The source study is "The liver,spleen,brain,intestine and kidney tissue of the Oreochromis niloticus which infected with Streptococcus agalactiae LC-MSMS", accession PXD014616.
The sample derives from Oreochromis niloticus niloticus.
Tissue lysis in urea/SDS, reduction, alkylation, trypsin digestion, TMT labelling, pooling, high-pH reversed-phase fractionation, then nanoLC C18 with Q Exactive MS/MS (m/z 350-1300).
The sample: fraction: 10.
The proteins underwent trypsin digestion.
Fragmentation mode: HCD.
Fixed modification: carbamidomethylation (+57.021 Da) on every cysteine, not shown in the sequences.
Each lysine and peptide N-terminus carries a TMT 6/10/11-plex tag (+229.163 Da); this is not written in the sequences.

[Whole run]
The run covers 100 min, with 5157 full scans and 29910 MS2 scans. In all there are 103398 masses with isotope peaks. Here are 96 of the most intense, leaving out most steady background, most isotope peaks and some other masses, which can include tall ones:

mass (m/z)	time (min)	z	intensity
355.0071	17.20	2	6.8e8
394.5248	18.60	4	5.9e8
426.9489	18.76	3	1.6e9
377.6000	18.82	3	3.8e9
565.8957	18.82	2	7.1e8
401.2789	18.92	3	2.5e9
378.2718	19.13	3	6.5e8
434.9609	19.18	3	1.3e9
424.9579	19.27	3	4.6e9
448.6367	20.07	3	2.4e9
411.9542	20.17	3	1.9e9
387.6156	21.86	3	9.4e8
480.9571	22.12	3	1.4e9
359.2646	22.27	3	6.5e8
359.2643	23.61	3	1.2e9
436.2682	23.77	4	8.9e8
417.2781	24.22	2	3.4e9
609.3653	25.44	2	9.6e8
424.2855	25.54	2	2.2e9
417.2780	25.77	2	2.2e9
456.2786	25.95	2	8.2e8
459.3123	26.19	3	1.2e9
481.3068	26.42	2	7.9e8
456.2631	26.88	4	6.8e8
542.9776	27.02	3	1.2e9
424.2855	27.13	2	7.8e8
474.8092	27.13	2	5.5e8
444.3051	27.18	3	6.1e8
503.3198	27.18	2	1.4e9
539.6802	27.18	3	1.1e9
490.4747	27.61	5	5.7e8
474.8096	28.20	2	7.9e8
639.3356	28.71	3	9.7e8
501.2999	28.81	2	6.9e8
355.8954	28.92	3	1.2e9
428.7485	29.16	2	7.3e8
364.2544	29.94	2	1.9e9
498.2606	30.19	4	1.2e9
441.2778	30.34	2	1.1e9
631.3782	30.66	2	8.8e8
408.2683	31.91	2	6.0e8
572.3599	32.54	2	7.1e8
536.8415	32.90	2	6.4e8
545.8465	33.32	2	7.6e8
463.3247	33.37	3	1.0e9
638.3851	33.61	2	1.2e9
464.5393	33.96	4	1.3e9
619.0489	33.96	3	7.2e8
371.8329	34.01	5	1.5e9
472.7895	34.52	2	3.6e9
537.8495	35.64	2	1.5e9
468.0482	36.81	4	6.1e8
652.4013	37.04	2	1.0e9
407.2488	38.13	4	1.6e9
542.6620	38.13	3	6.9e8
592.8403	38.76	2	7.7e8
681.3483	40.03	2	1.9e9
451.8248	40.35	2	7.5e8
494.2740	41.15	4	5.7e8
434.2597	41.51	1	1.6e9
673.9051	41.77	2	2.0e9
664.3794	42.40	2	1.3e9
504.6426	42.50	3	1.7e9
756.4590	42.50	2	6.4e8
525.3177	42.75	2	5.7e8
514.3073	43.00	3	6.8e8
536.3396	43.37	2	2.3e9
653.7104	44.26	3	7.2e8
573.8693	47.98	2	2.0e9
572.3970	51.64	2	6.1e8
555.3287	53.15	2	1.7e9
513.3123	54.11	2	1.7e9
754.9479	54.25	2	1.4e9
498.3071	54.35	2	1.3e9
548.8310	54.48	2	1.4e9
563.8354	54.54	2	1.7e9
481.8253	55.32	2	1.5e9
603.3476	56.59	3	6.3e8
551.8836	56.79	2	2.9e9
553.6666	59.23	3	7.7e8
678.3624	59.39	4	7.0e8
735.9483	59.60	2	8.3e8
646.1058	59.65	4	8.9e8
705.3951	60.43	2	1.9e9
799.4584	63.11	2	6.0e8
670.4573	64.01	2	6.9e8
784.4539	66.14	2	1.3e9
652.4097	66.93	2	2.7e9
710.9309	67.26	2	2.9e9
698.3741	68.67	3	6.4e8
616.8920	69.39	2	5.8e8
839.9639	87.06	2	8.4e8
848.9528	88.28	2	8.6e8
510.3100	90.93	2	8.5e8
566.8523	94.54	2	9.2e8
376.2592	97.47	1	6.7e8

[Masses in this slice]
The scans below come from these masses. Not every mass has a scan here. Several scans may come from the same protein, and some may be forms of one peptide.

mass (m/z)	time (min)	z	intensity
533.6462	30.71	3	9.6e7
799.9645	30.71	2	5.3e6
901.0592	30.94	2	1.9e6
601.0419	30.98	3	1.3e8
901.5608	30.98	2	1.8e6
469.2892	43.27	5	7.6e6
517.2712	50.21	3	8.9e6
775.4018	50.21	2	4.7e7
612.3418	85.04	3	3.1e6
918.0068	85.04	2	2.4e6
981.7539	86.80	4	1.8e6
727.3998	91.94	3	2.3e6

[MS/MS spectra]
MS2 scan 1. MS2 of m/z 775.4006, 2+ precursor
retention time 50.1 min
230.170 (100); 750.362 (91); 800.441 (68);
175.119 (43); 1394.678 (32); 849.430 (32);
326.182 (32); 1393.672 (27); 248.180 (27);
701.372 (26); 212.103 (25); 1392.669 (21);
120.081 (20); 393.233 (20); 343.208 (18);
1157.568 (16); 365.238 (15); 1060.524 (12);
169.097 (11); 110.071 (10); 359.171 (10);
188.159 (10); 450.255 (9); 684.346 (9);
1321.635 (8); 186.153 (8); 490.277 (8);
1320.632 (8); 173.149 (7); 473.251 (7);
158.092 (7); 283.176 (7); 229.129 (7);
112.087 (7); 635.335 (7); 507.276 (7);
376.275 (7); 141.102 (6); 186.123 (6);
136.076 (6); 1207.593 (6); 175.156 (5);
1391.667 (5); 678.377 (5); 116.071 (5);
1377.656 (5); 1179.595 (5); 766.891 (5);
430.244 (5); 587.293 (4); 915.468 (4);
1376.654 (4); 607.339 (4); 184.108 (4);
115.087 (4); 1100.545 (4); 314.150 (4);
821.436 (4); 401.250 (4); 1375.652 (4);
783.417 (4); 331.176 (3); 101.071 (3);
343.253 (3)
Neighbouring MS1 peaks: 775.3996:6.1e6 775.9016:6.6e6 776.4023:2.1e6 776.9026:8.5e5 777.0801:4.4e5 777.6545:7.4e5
Annotated peaks: 175.119 (y1) | 343.208 (y3) | 490.277 (y4) | 701.372 (y6) | 800.441 (y7) | 915.468 (y8) | 1100.545 (y10) | 1157.568 (y11) | 393.233 (b1) | 450.255 (b2) | 507.276 (b3) | 635.335 (b4) | 750.362 (b5) | 849.430 (b6) | 1060.524 (b8) | 1207.593 (b9) | 158.092 (y1-NH3) | 229.129 (y2-NH3) | 326.182 (y3-NH3) | 473.251 (y4-NH3) | 587.293 (y5-NH3) | 684.346 (y6-NH3) | 783.417 (y7-NH3) | 365.238 (a1) | 607.339 (a4) | 821.436 (a6) | 1179.595 (a9) | 766.891 (precursor-NH3++) | 141.102 (int(PA-CO)) | 169.097 (int(PA)) | 184.108 (int(PN-CO)) | 212.103 (int(PN)) | 359.171 (int(PNF)) | 101.071 (imm. Q) | 112.087 (imm. R-NH3) | 120.081 (imm. F) | 136.076 (imm. Y) | 230.170 (cleaved tag)
First choice: YGGQDVPNFPAR
Confidence: very high, 99%
Other candidates: n/a
Source protein: Filamin A (flna, I3KN85)

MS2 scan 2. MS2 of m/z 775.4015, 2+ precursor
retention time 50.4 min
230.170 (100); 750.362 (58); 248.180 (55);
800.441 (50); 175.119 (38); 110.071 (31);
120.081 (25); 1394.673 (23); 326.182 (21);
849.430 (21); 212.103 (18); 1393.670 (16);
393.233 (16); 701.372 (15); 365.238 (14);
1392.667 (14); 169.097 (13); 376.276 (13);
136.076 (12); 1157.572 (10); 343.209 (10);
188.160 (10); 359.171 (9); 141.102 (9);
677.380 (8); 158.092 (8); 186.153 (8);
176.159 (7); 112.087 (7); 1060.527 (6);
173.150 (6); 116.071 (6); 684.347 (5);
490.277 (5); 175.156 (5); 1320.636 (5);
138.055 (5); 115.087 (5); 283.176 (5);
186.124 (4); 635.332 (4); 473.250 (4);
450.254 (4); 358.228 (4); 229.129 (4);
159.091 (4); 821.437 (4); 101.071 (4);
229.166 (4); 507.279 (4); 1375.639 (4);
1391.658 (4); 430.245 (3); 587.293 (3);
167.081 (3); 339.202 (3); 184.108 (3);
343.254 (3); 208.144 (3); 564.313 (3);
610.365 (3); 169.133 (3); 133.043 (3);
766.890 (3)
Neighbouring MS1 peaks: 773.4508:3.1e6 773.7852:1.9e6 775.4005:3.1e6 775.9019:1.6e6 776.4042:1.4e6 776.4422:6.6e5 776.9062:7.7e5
Same precursor as scan 1 and at about the same time. Shared peaks include scan 1's b6, b8, y1, y3, y4, y6, y7 and y11.
Annotated peaks: 175.119 (y1) | 343.209 (y3) | 490.277 (y4) | 701.372 (y6) | 800.441 (y7) | 1157.572 (y11) | 393.233 (b1) | 450.254 (b2) | 507.279 (b3) | 635.332 (b4) | 750.362 (b5) | 849.430 (b6) | 1060.527 (b8) | 158.092 (y1-NH3) | 229.129 (y2-NH3) | 326.182 (y3-NH3) | 473.250 (y4-NH3) | 587.293 (y5-NH3) | 684.347 (y6-NH3) | 365.238 (a1) | 821.437 (a6) | 766.890 (precursor-NH3++) | 141.102 (int(PA-CO)) | 169.097 (int(PA)) | 184.108 (int(PN-CO)) | 212.103 (int(PN)) | 359.171 (int(PNF)) | 101.071 (imm. Q) | 112.087 (imm. R-NH3) | 120.081 (imm. F) | 136.076 (imm. Y) | 230.170 (cleaved tag)
First choice: YGGQDVPNFPAR
Confidence: very high, 99%
Other candidates: n/a
Source protein: Filamin A (flna, I3KN85)

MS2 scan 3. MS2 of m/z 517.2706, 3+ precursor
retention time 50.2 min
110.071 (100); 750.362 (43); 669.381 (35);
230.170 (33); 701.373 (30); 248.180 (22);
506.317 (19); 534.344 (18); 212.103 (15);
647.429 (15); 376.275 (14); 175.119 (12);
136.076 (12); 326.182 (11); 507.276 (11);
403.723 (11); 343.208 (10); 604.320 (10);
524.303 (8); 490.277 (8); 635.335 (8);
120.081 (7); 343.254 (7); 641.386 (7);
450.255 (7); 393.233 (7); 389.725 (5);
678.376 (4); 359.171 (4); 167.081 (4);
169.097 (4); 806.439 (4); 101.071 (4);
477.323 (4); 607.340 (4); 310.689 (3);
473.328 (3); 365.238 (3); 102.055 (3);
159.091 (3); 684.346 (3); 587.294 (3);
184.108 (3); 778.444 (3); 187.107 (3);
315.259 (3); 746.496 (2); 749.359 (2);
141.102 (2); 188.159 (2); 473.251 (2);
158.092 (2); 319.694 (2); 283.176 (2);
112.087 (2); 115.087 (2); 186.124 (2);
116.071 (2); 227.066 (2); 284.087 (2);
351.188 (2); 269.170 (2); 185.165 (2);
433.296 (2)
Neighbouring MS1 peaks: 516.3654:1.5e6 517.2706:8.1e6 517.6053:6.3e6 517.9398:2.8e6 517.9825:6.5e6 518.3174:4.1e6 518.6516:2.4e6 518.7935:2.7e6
Same neutral mass as scan 2, at another charge and at about the same time. The peaks in common include that scan's b2, b3, b4, b5, y1, y3, y4 and y6.
Annotated peaks: 175.119 (y1) | 343.208 (y3) | 490.277 (y4) | 604.320 (y5) | 701.373 (y6) | 351.188 (y6++) | 393.233 (b1) | 450.255 (b2) | 507.276 (b3) | 635.335 (b4) | 750.362 (b5) | 158.092 (y1-NH3) | 326.182 (y3-NH3) | 473.251 (y4-NH3) | 587.294 (y5-NH3) | 684.346 (y6-NH3) | 365.238 (a1) | 607.340 (a4) | 359.171 (int(PNF)) | 101.071 (imm. Q) | 112.087 (imm. R-NH3) | 120.081 (imm. F) | 136.076 (imm. Y) | 230.170 (cleaved tag)
First choice: YGGQDVPNFPAR
Confidence: very high, 99%
Other candidates: n/a
Source protein: Filamin A (flna, I3KN85)

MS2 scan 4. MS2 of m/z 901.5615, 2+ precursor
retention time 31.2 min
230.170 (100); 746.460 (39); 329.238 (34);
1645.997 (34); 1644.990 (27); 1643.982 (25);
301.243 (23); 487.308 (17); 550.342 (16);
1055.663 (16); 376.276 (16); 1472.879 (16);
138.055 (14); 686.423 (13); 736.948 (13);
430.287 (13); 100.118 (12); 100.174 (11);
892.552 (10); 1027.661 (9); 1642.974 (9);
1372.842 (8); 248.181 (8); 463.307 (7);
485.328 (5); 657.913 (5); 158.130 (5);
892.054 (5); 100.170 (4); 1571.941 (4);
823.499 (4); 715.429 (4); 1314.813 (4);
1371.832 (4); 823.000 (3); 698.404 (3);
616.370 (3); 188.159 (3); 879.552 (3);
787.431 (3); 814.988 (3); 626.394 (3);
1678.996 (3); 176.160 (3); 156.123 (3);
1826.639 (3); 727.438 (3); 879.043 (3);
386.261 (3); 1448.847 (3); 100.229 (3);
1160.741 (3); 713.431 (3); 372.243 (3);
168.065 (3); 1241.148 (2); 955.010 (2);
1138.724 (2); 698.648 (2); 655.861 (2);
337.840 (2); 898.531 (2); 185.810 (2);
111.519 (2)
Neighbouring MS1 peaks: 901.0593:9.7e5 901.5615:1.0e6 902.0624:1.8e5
Annotated peaks: 376.276 (y1) | 463.307 (y2) | 550.342 (y3) | 746.460 (y5) | 1160.741 (y7) | 1314.813 (y9) | 657.913 (y9++) | 1371.832 (y10) | 686.423 (y10++) | 1472.879 (y11) | 736.948 (y11++) | 329.238 (b1) | 430.287 (b2) | 487.308 (b3) | 698.404 (b6) | 1055.663 (b7) | 626.394 (b9++) | 713.431 (b11++) | 301.243 (a1) | 1027.661 (a7) | 892.054 (precursor-H2O++) | 892.552 (precursor-NH3++) | 230.170 (cleaved tag) | 1372.842 (y10 isotope)
First choice: VTGPGGKPVSSK selected as M+1
Confidence: very high, 99%
Other candidates: n/a
Source protein: Filamin A (flna, I3KN85)

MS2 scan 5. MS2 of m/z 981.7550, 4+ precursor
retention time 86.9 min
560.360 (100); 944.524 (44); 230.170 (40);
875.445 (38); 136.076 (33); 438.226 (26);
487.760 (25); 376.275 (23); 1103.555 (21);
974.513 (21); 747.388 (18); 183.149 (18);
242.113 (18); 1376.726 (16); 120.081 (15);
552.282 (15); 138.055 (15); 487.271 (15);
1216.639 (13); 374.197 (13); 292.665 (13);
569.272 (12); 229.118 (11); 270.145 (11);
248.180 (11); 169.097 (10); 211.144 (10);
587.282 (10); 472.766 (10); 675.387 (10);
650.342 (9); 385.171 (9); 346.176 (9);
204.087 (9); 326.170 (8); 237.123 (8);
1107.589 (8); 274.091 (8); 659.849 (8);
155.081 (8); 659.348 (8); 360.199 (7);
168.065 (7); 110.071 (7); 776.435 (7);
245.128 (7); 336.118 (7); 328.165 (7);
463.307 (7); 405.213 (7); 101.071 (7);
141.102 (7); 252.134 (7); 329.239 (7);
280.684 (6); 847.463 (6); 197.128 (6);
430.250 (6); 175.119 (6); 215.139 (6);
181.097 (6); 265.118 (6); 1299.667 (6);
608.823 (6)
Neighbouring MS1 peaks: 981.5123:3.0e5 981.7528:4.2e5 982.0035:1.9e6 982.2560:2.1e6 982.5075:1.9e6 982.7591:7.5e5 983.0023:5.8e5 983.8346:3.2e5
Annotated peaks: 376.275 (y1) | 463.307 (y2) | 560.360 (y3) | 280.684 (y3++) | 675.387 (y4) | 776.435 (y5) | 944.524 (y7) | 472.766 (y7++) | 1107.589 (y8) | 1376.726 (y11) | 430.250 (b2) | 487.271 (b3) | 747.388 (b5) | 875.445 (b6) | 974.513 (b7) | 1103.555 (b8) | 1216.639 (b9) | 1299.667 (b10-H2O) | 141.102 (int(PA-CO)) | 155.081 (int(GP)) | 169.097 (int(PA)) | 183.149 (int(PI-CO)) | 197.128 (int(VP)) | 211.144 (int(PI)) | 215.139 (int(LT)) | 229.118 (int(VE)) | 237.123 (int(TY-CO)) | 242.113 (int(PGS)) | 245.128 (int(PF)) | 252.134 (int(PTA-H2O)) | 265.118 (int(TY)) | 270.145 (int(PTA)) | 328.165 (int(PFT-H2O)) | 336.118 (int(YDG)) | 346.176 (int(PFT)) | 385.171 (int(PATD)) | 587.282 (int(PGSPFT)) | 101.071 (imm. Q) | 120.081 (imm. F) | 136.076 (imm. Y) | 230.170 (cleaved tag)
First choice: EAGPYQVELTYDGVPIPGSPFTPTAYPATDPSK
Confidence: very high, 99%
Other candidates: n/a
Source protein: Filamin A (flna, I3KN85)

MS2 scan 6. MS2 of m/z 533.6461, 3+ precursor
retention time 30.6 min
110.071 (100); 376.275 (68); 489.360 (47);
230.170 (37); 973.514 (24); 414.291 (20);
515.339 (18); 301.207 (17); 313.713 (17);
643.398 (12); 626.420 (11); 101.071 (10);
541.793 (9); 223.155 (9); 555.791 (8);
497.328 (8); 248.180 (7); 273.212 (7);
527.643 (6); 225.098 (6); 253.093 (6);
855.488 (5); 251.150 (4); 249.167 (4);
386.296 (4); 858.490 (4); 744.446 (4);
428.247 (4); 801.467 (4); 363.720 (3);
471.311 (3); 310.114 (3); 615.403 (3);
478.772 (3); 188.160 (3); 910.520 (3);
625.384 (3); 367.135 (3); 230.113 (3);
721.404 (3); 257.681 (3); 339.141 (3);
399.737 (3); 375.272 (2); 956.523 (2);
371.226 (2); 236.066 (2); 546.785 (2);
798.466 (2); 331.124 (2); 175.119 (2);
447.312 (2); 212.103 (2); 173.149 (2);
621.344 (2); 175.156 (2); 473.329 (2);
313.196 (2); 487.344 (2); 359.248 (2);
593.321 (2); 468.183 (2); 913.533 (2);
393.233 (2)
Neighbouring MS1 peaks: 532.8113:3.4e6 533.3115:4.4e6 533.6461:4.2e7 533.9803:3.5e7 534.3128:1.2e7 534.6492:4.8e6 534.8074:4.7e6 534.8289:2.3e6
Annotated peaks: 376.275 (y1) | 489.360 (y2) | 626.420 (y3) | 313.713 (y3++) | 371.226 (y4++) | 798.466 (y5) | 399.737 (y5++) | 855.488 (y6) | 428.247 (y6++) | 478.772 (y7++) | 593.321 (y9++) | 301.207 (b1) | 414.291 (b2) | 515.339 (b3) | 643.398 (b4) | 744.446 (b5) | 801.467 (b6) | 858.490 (b7) | 973.514 (b8) | 555.791 (b9++) | 359.248 (y1-NH3) | 497.328 (b3-H2O) | 625.384 (b4-H2O) | 546.785 (b9-H2O++) | 273.212 (a1) | 386.296 (a2) | 487.344 (a3) | 615.403 (a4) | 527.643 (precursor-H2O+++) | 212.103 (int(TQ-H2O)) | 223.155 (int(HI-CO)) | 225.098 (int(DH-CO)) | 230.113 (int(TQ)) | 251.150 (int(HI)) | 253.093 (int(DH)) | 310.114 (int(GDH)) | 331.124 (int(TGGD)) | 367.135 (int(GGDH)) | 101.071 (imm. Q) | 110.071 (imm. H) | 230.170 (cleaved tag)
First choice: ALTQTGGDHIK
Confidence: very high, 99%
Other candidates: n/a
Source protein: Filamin A (flna, I3KN85)

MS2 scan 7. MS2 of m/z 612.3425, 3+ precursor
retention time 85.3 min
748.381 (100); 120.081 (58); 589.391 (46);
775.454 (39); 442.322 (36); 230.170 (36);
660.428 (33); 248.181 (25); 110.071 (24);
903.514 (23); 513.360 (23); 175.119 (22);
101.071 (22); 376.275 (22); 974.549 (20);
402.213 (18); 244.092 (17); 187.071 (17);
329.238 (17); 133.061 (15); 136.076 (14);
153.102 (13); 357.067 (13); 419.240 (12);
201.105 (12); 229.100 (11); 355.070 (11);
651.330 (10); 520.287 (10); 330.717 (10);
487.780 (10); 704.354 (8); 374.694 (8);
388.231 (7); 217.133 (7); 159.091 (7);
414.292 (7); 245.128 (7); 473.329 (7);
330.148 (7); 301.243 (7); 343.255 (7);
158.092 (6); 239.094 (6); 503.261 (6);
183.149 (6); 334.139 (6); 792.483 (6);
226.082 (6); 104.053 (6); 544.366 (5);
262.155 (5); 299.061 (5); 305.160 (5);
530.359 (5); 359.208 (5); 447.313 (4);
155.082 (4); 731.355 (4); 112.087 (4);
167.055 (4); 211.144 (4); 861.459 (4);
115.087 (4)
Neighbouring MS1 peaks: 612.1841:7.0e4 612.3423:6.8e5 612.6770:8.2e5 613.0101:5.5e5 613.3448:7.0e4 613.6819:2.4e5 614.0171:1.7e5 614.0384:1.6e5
Annotated peaks: 175.119 (y1) | 419.240 (y3) | 520.287 (y4) | 651.330 (y5) | 748.381 (y6) | 374.694 (y6++) | 861.459 (y7) | 329.238 (b1) | 442.322 (b2) | 589.391 (b3) | 660.428 (b4) | 775.454 (b5) | 903.514 (b6) | 974.549 (b7) | 158.092 (y1-NH3) | 305.160 (y2-NH3) | 402.213 (y3-NH3) | 503.261 (y4-NH3) | 731.355 (y6-NH3) | 301.243 (a1) | 183.149 (int(IP-CO)) | 187.071 (int(AD)) | 201.105 (int(PM-CO)) | 211.144 (int(IP)) | 217.133 (int(PF-CO)) | 229.100 (int(PM)) | 244.092 (int(DQ)) | 245.128 (int(PF)) | 330.148 (int(PMT)) | 334.139 (int(FAD)) | 101.071 (imm. Q) | 104.053 (imm. M) | 112.087 (imm. R-NH3) | 120.081 (imm. F) | 230.170 (cleaved tag)
First choice: VLFADQAIPMTPFR
Confidence: very high, 99%
Other candidates: n/a
Source protein: Filamin A (flna, I3KN85)

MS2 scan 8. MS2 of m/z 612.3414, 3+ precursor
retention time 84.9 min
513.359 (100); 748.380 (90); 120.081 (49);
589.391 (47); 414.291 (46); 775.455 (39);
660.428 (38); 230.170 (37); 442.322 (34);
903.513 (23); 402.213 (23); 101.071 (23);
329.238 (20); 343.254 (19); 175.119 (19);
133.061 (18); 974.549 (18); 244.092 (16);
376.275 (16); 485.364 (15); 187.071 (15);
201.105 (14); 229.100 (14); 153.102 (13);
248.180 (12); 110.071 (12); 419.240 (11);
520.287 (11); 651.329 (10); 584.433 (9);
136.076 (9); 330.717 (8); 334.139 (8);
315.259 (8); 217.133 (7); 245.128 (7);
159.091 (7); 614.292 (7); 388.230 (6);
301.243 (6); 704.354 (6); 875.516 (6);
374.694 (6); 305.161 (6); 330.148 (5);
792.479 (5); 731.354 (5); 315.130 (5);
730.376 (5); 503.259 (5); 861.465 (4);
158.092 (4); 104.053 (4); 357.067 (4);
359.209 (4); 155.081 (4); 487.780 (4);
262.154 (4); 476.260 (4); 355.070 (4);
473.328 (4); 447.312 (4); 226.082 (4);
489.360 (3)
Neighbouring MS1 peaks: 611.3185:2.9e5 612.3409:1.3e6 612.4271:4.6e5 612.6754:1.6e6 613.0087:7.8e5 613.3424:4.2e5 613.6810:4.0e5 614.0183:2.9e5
The same precursor as scan 7 and at about the same time. The peaks in common include scan 7's b7, y1, y3, y4, y5, y6, y6++ and y7.
Annotated peaks: 175.119 (y1) | 419.240 (y3) | 520.287 (y4) | 651.329 (y5) | 748.380 (y6) | 374.694 (y6++) | 861.465 (y7) | 329.238 (b1) | 442.322 (b2) | 589.391 (b3) | 660.428 (b4) | 775.455 (b5) | 903.513 (b6) | 974.549 (b7) | 158.092 (y1-NH3) | 305.161 (y2-NH3) | 402.213 (y3-NH3) | 503.259 (y4-NH3) | 730.376 (y6-H2O) | 731.354 (y6-NH3) | 301.243 (a1) | 875.516 (a6) | 187.071 (int(AD)) | 201.105 (int(PM-CO)) | 217.133 (int(PF-CO)) | 229.100 (int(PM)) | 244.092 (int(DQ)) | 245.128 (int(PF)) | 315.130 (int(ADQ)) | 330.148 (int(PMT)) | 334.139 (int(FAD)) | 101.071 (imm. Q) | 104.053 (imm. M) | 120.081 (imm. F) | 230.170 (cleaved tag)
First choice: VLFADQAIPMTPFR
Confidence: very high, 99%
Other candidates: n/a
Source protein: Filamin A (flna, I3KN85)

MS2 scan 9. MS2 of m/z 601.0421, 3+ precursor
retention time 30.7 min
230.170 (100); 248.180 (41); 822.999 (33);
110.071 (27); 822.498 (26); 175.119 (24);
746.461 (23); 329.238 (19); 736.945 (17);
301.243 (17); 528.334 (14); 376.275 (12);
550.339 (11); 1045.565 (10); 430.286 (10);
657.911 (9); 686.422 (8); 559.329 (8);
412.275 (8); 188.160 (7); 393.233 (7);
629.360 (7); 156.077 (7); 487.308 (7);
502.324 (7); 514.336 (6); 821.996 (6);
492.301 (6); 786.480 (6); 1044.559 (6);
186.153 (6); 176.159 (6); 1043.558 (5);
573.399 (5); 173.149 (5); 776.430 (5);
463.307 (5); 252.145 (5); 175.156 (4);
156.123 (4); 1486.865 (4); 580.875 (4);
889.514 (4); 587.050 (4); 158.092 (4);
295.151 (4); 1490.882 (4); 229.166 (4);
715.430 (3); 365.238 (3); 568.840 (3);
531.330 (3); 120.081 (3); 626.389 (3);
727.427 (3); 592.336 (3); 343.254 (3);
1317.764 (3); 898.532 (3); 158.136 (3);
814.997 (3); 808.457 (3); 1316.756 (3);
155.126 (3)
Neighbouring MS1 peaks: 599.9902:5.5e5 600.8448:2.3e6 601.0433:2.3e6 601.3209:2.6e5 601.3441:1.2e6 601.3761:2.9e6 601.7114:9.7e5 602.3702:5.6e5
Annotated peaks: 376.275 (y1) | 463.307 (y2) | 550.339 (y3) | 746.461 (y5) | 580.875 (y7++) | 657.911 (y9++) | 686.422 (y10++) | 736.945 (y11++) | 329.238 (b1) | 430.286 (b2) | 487.308 (b3) | 528.334 (b7++) | 626.389 (b9++) | 412.275 (b2-H2O) | 301.243 (a1) | 230.170 (cleaved tag)
First choice: VTGPGGKPVSSK
Confidence: very high, 99%
Other candidates: n/a
Source protein: Filamin A (flna, I3KN85)

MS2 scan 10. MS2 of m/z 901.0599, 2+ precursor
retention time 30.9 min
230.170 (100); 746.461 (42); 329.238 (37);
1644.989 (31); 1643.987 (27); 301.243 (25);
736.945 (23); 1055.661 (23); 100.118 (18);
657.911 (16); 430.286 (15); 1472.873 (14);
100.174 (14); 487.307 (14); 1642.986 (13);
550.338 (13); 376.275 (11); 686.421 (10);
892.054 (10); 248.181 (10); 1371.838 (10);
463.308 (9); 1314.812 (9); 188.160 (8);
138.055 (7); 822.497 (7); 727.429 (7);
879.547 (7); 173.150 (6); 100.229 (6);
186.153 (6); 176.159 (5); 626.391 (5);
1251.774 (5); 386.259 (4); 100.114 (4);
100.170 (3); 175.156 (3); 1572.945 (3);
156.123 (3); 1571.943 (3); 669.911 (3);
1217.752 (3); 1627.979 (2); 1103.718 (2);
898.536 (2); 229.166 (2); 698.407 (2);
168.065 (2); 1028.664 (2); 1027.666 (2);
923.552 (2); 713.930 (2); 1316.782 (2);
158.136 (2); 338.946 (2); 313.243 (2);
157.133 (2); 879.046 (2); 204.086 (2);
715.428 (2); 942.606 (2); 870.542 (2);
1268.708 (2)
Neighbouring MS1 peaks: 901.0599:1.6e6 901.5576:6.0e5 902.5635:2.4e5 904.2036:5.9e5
The same neutral mass as scan 9, in a different charge state and at about the same time. The peaks in common include that scan's b9++, y1, y2, y3, y5, y9++, y10++ and y11++.
Annotated peaks: 376.275 (y1) | 463.308 (y2) | 550.338 (y3) | 746.461 (y5) | 1103.718 (y6) | 1217.752 (y8) | 1314.812 (y9) | 657.911 (y9++) | 1371.838 (y10) | 686.421 (y10++) | 1472.873 (y11) | 736.945 (y11++) | 329.238 (b1) | 430.286 (b2) | 487.307 (b3) | 698.407 (b6) | 1055.661 (b7) | 1251.774 (b9) | 626.391 (b9++) | 669.911 (b10++) | 301.243 (a1) | 1027.666 (a7) | 892.054 (precursor-H2O++) | 230.170 (cleaved tag) | 1028.664 (a7 isotope)
First choice: VTGPGGKPVSSK
Confidence: very high, 99%
Other candidates: n/a
Source protein: Filamin A (flna, I3KN85)

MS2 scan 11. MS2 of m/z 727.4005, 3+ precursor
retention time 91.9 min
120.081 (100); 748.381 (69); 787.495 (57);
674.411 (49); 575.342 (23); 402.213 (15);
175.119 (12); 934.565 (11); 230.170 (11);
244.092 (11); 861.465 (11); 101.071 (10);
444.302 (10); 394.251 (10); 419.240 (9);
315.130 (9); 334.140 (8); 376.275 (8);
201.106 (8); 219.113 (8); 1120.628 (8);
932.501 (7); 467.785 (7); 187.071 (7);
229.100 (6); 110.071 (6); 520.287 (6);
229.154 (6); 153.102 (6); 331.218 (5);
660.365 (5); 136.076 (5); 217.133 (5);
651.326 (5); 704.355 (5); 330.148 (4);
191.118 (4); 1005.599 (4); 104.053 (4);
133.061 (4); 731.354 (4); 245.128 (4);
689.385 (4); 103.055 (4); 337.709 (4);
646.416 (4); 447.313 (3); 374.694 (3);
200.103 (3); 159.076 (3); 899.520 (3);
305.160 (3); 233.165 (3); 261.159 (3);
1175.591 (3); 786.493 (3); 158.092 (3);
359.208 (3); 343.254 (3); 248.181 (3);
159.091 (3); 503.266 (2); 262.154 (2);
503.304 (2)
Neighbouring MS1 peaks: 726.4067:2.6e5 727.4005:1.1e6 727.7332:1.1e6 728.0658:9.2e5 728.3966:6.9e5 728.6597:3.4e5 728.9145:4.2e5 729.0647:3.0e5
Against scan 7, the neutral mass is about 345.17 Da heavier. Shared peaks include that scan's y1, y3, y4, y5, y6, y6++ and y7. Shifted by that mass: that scan's b1 to 674.411 (b4 here), b2 to 787.495 (b5 here), b3 to 934.565 (b6 here), b4 to 1005.599 (b7 here), b5 to 1120.628 (b8 here).
Annotated peaks: 175.119 (y1) | 419.240 (y3) | 520.287 (y4) | 651.326 (y5) | 748.381 (y6) | 374.694 (y6++) | 861.465 (y7) | 932.501 (y8) | 1175.591 (y10) | 331.218 (b1) | 444.302 (b2) | 575.342 (b3) | 674.411 (b4) | 787.495 (b5) | 934.565 (b6) | 1005.599 (b7) | 1120.628 (b8) | 158.092 (y1-NH3) | 305.160 (y2-NH3) | 402.213 (y3-NH3) | 503.266 (y4-NH3) | 731.354 (y6-NH3) | 646.416 (a4) | 159.076 (int(AD-CO)) | 187.071 (int(AD)) | 191.118 (int(FA-CO)) | 200.103 (int(QA)) | 201.106 (int(PM-CO)) | 217.133 (int(PF-CO)) | 219.113 (int(FA)) | 229.100 (int(PM)) | 233.165 (int(LF-CO)) | 244.092 (int(DQ)) | 245.128 (int(PF)) | 261.159 (int(LF)) | 315.130 (int(ADQ)) | 330.148 (int(PMT)) | 334.140 (int(FAD)) | 101.071 (imm. Q) | 104.053 (imm. M) | 120.081 (imm. F) | 230.170 (cleaved tag)
First choice: TIMVLFADQAIPMTPFR
Confidence: very high, 99%
Other candidates: n/a
Source protein: Filamin A (flna, I3KN85)

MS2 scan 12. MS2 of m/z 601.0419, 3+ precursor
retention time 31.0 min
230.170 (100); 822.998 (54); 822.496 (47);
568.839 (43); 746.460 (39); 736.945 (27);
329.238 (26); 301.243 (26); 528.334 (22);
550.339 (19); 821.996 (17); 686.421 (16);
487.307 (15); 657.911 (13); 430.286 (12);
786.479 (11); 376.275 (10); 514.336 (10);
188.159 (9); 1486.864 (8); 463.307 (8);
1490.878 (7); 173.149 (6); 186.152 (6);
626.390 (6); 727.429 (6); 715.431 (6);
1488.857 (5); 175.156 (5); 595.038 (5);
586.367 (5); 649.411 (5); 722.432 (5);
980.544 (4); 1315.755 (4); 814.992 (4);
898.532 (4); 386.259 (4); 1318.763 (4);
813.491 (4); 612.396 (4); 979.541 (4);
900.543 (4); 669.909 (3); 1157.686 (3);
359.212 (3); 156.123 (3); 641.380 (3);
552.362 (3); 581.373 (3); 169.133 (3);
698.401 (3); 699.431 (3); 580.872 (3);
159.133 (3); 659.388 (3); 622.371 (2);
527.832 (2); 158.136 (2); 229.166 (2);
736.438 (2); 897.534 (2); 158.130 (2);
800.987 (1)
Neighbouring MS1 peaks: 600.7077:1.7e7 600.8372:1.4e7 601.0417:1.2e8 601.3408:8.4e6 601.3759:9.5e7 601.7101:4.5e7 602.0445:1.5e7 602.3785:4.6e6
The same precursor as scan 9 and at about the same time. Shared peaks include scan 9's y1, y2, y3, y5, y7++, y9++, y10++ and y11++.
Annotated peaks: 376.275 (y1) | 463.307 (y2) | 550.339 (y3) | 649.411 (y4) | 746.460 (y5) | 552.362 (y6++) | 580.872 (y7++) | 657.911 (y9++) | 686.421 (y10++) | 736.945 (y11++) | 329.238 (b1) | 430.286 (b2) | 487.307 (b3) | 641.380 (b5) | 698.401 (b6) | 528.334 (b7++) | 626.390 (b9++) | 669.909 (b10++) | 301.243 (a1) | 595.038 (precursor-H2O+++) | 230.170 (cleaved tag) | 581.373 (y7++ isotope)
First choice: VTGPGGKPVSSK
Confidence: very high, 99%
Other candidates: n/a
Source protein: Filamin A (flna, I3KN85)

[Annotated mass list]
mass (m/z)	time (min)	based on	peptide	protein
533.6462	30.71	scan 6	ALTQTGGDHIK	flna
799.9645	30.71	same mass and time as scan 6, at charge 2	ALTQTGGDHIK	flna
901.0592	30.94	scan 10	VTGPGGKPVSSK	flna
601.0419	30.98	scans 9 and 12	VTGPGGKPVSSK	flna
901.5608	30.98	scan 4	VTGPGGKPVSSK selected as M+1	flna
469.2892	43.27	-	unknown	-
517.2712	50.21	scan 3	YGGQDVPNFPAR	flna
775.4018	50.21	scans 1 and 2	YGGQDVPNFPAR	flna
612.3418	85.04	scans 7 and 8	VLFADQAIPMTPFR	flna
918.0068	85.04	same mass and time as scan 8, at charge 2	VLFADQAIPMTPFR	flna
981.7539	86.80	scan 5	EAGPYQVELTYDGVPIPGSPFTPTAYPATDPSK	flna
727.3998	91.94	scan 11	TIMVLFADQAIPMTPFR	flna

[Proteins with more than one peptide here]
- Scans 1, 2, 3, 4, 5, 6, 7, 8, 9, 10, 11 and 12: 6 peptides of Filamin A (flna, I3KN85). These scans cover residues 849-865, 1010-1021, 1039-1071, 1144-1155 and 1193-1203 of its 2502 residues.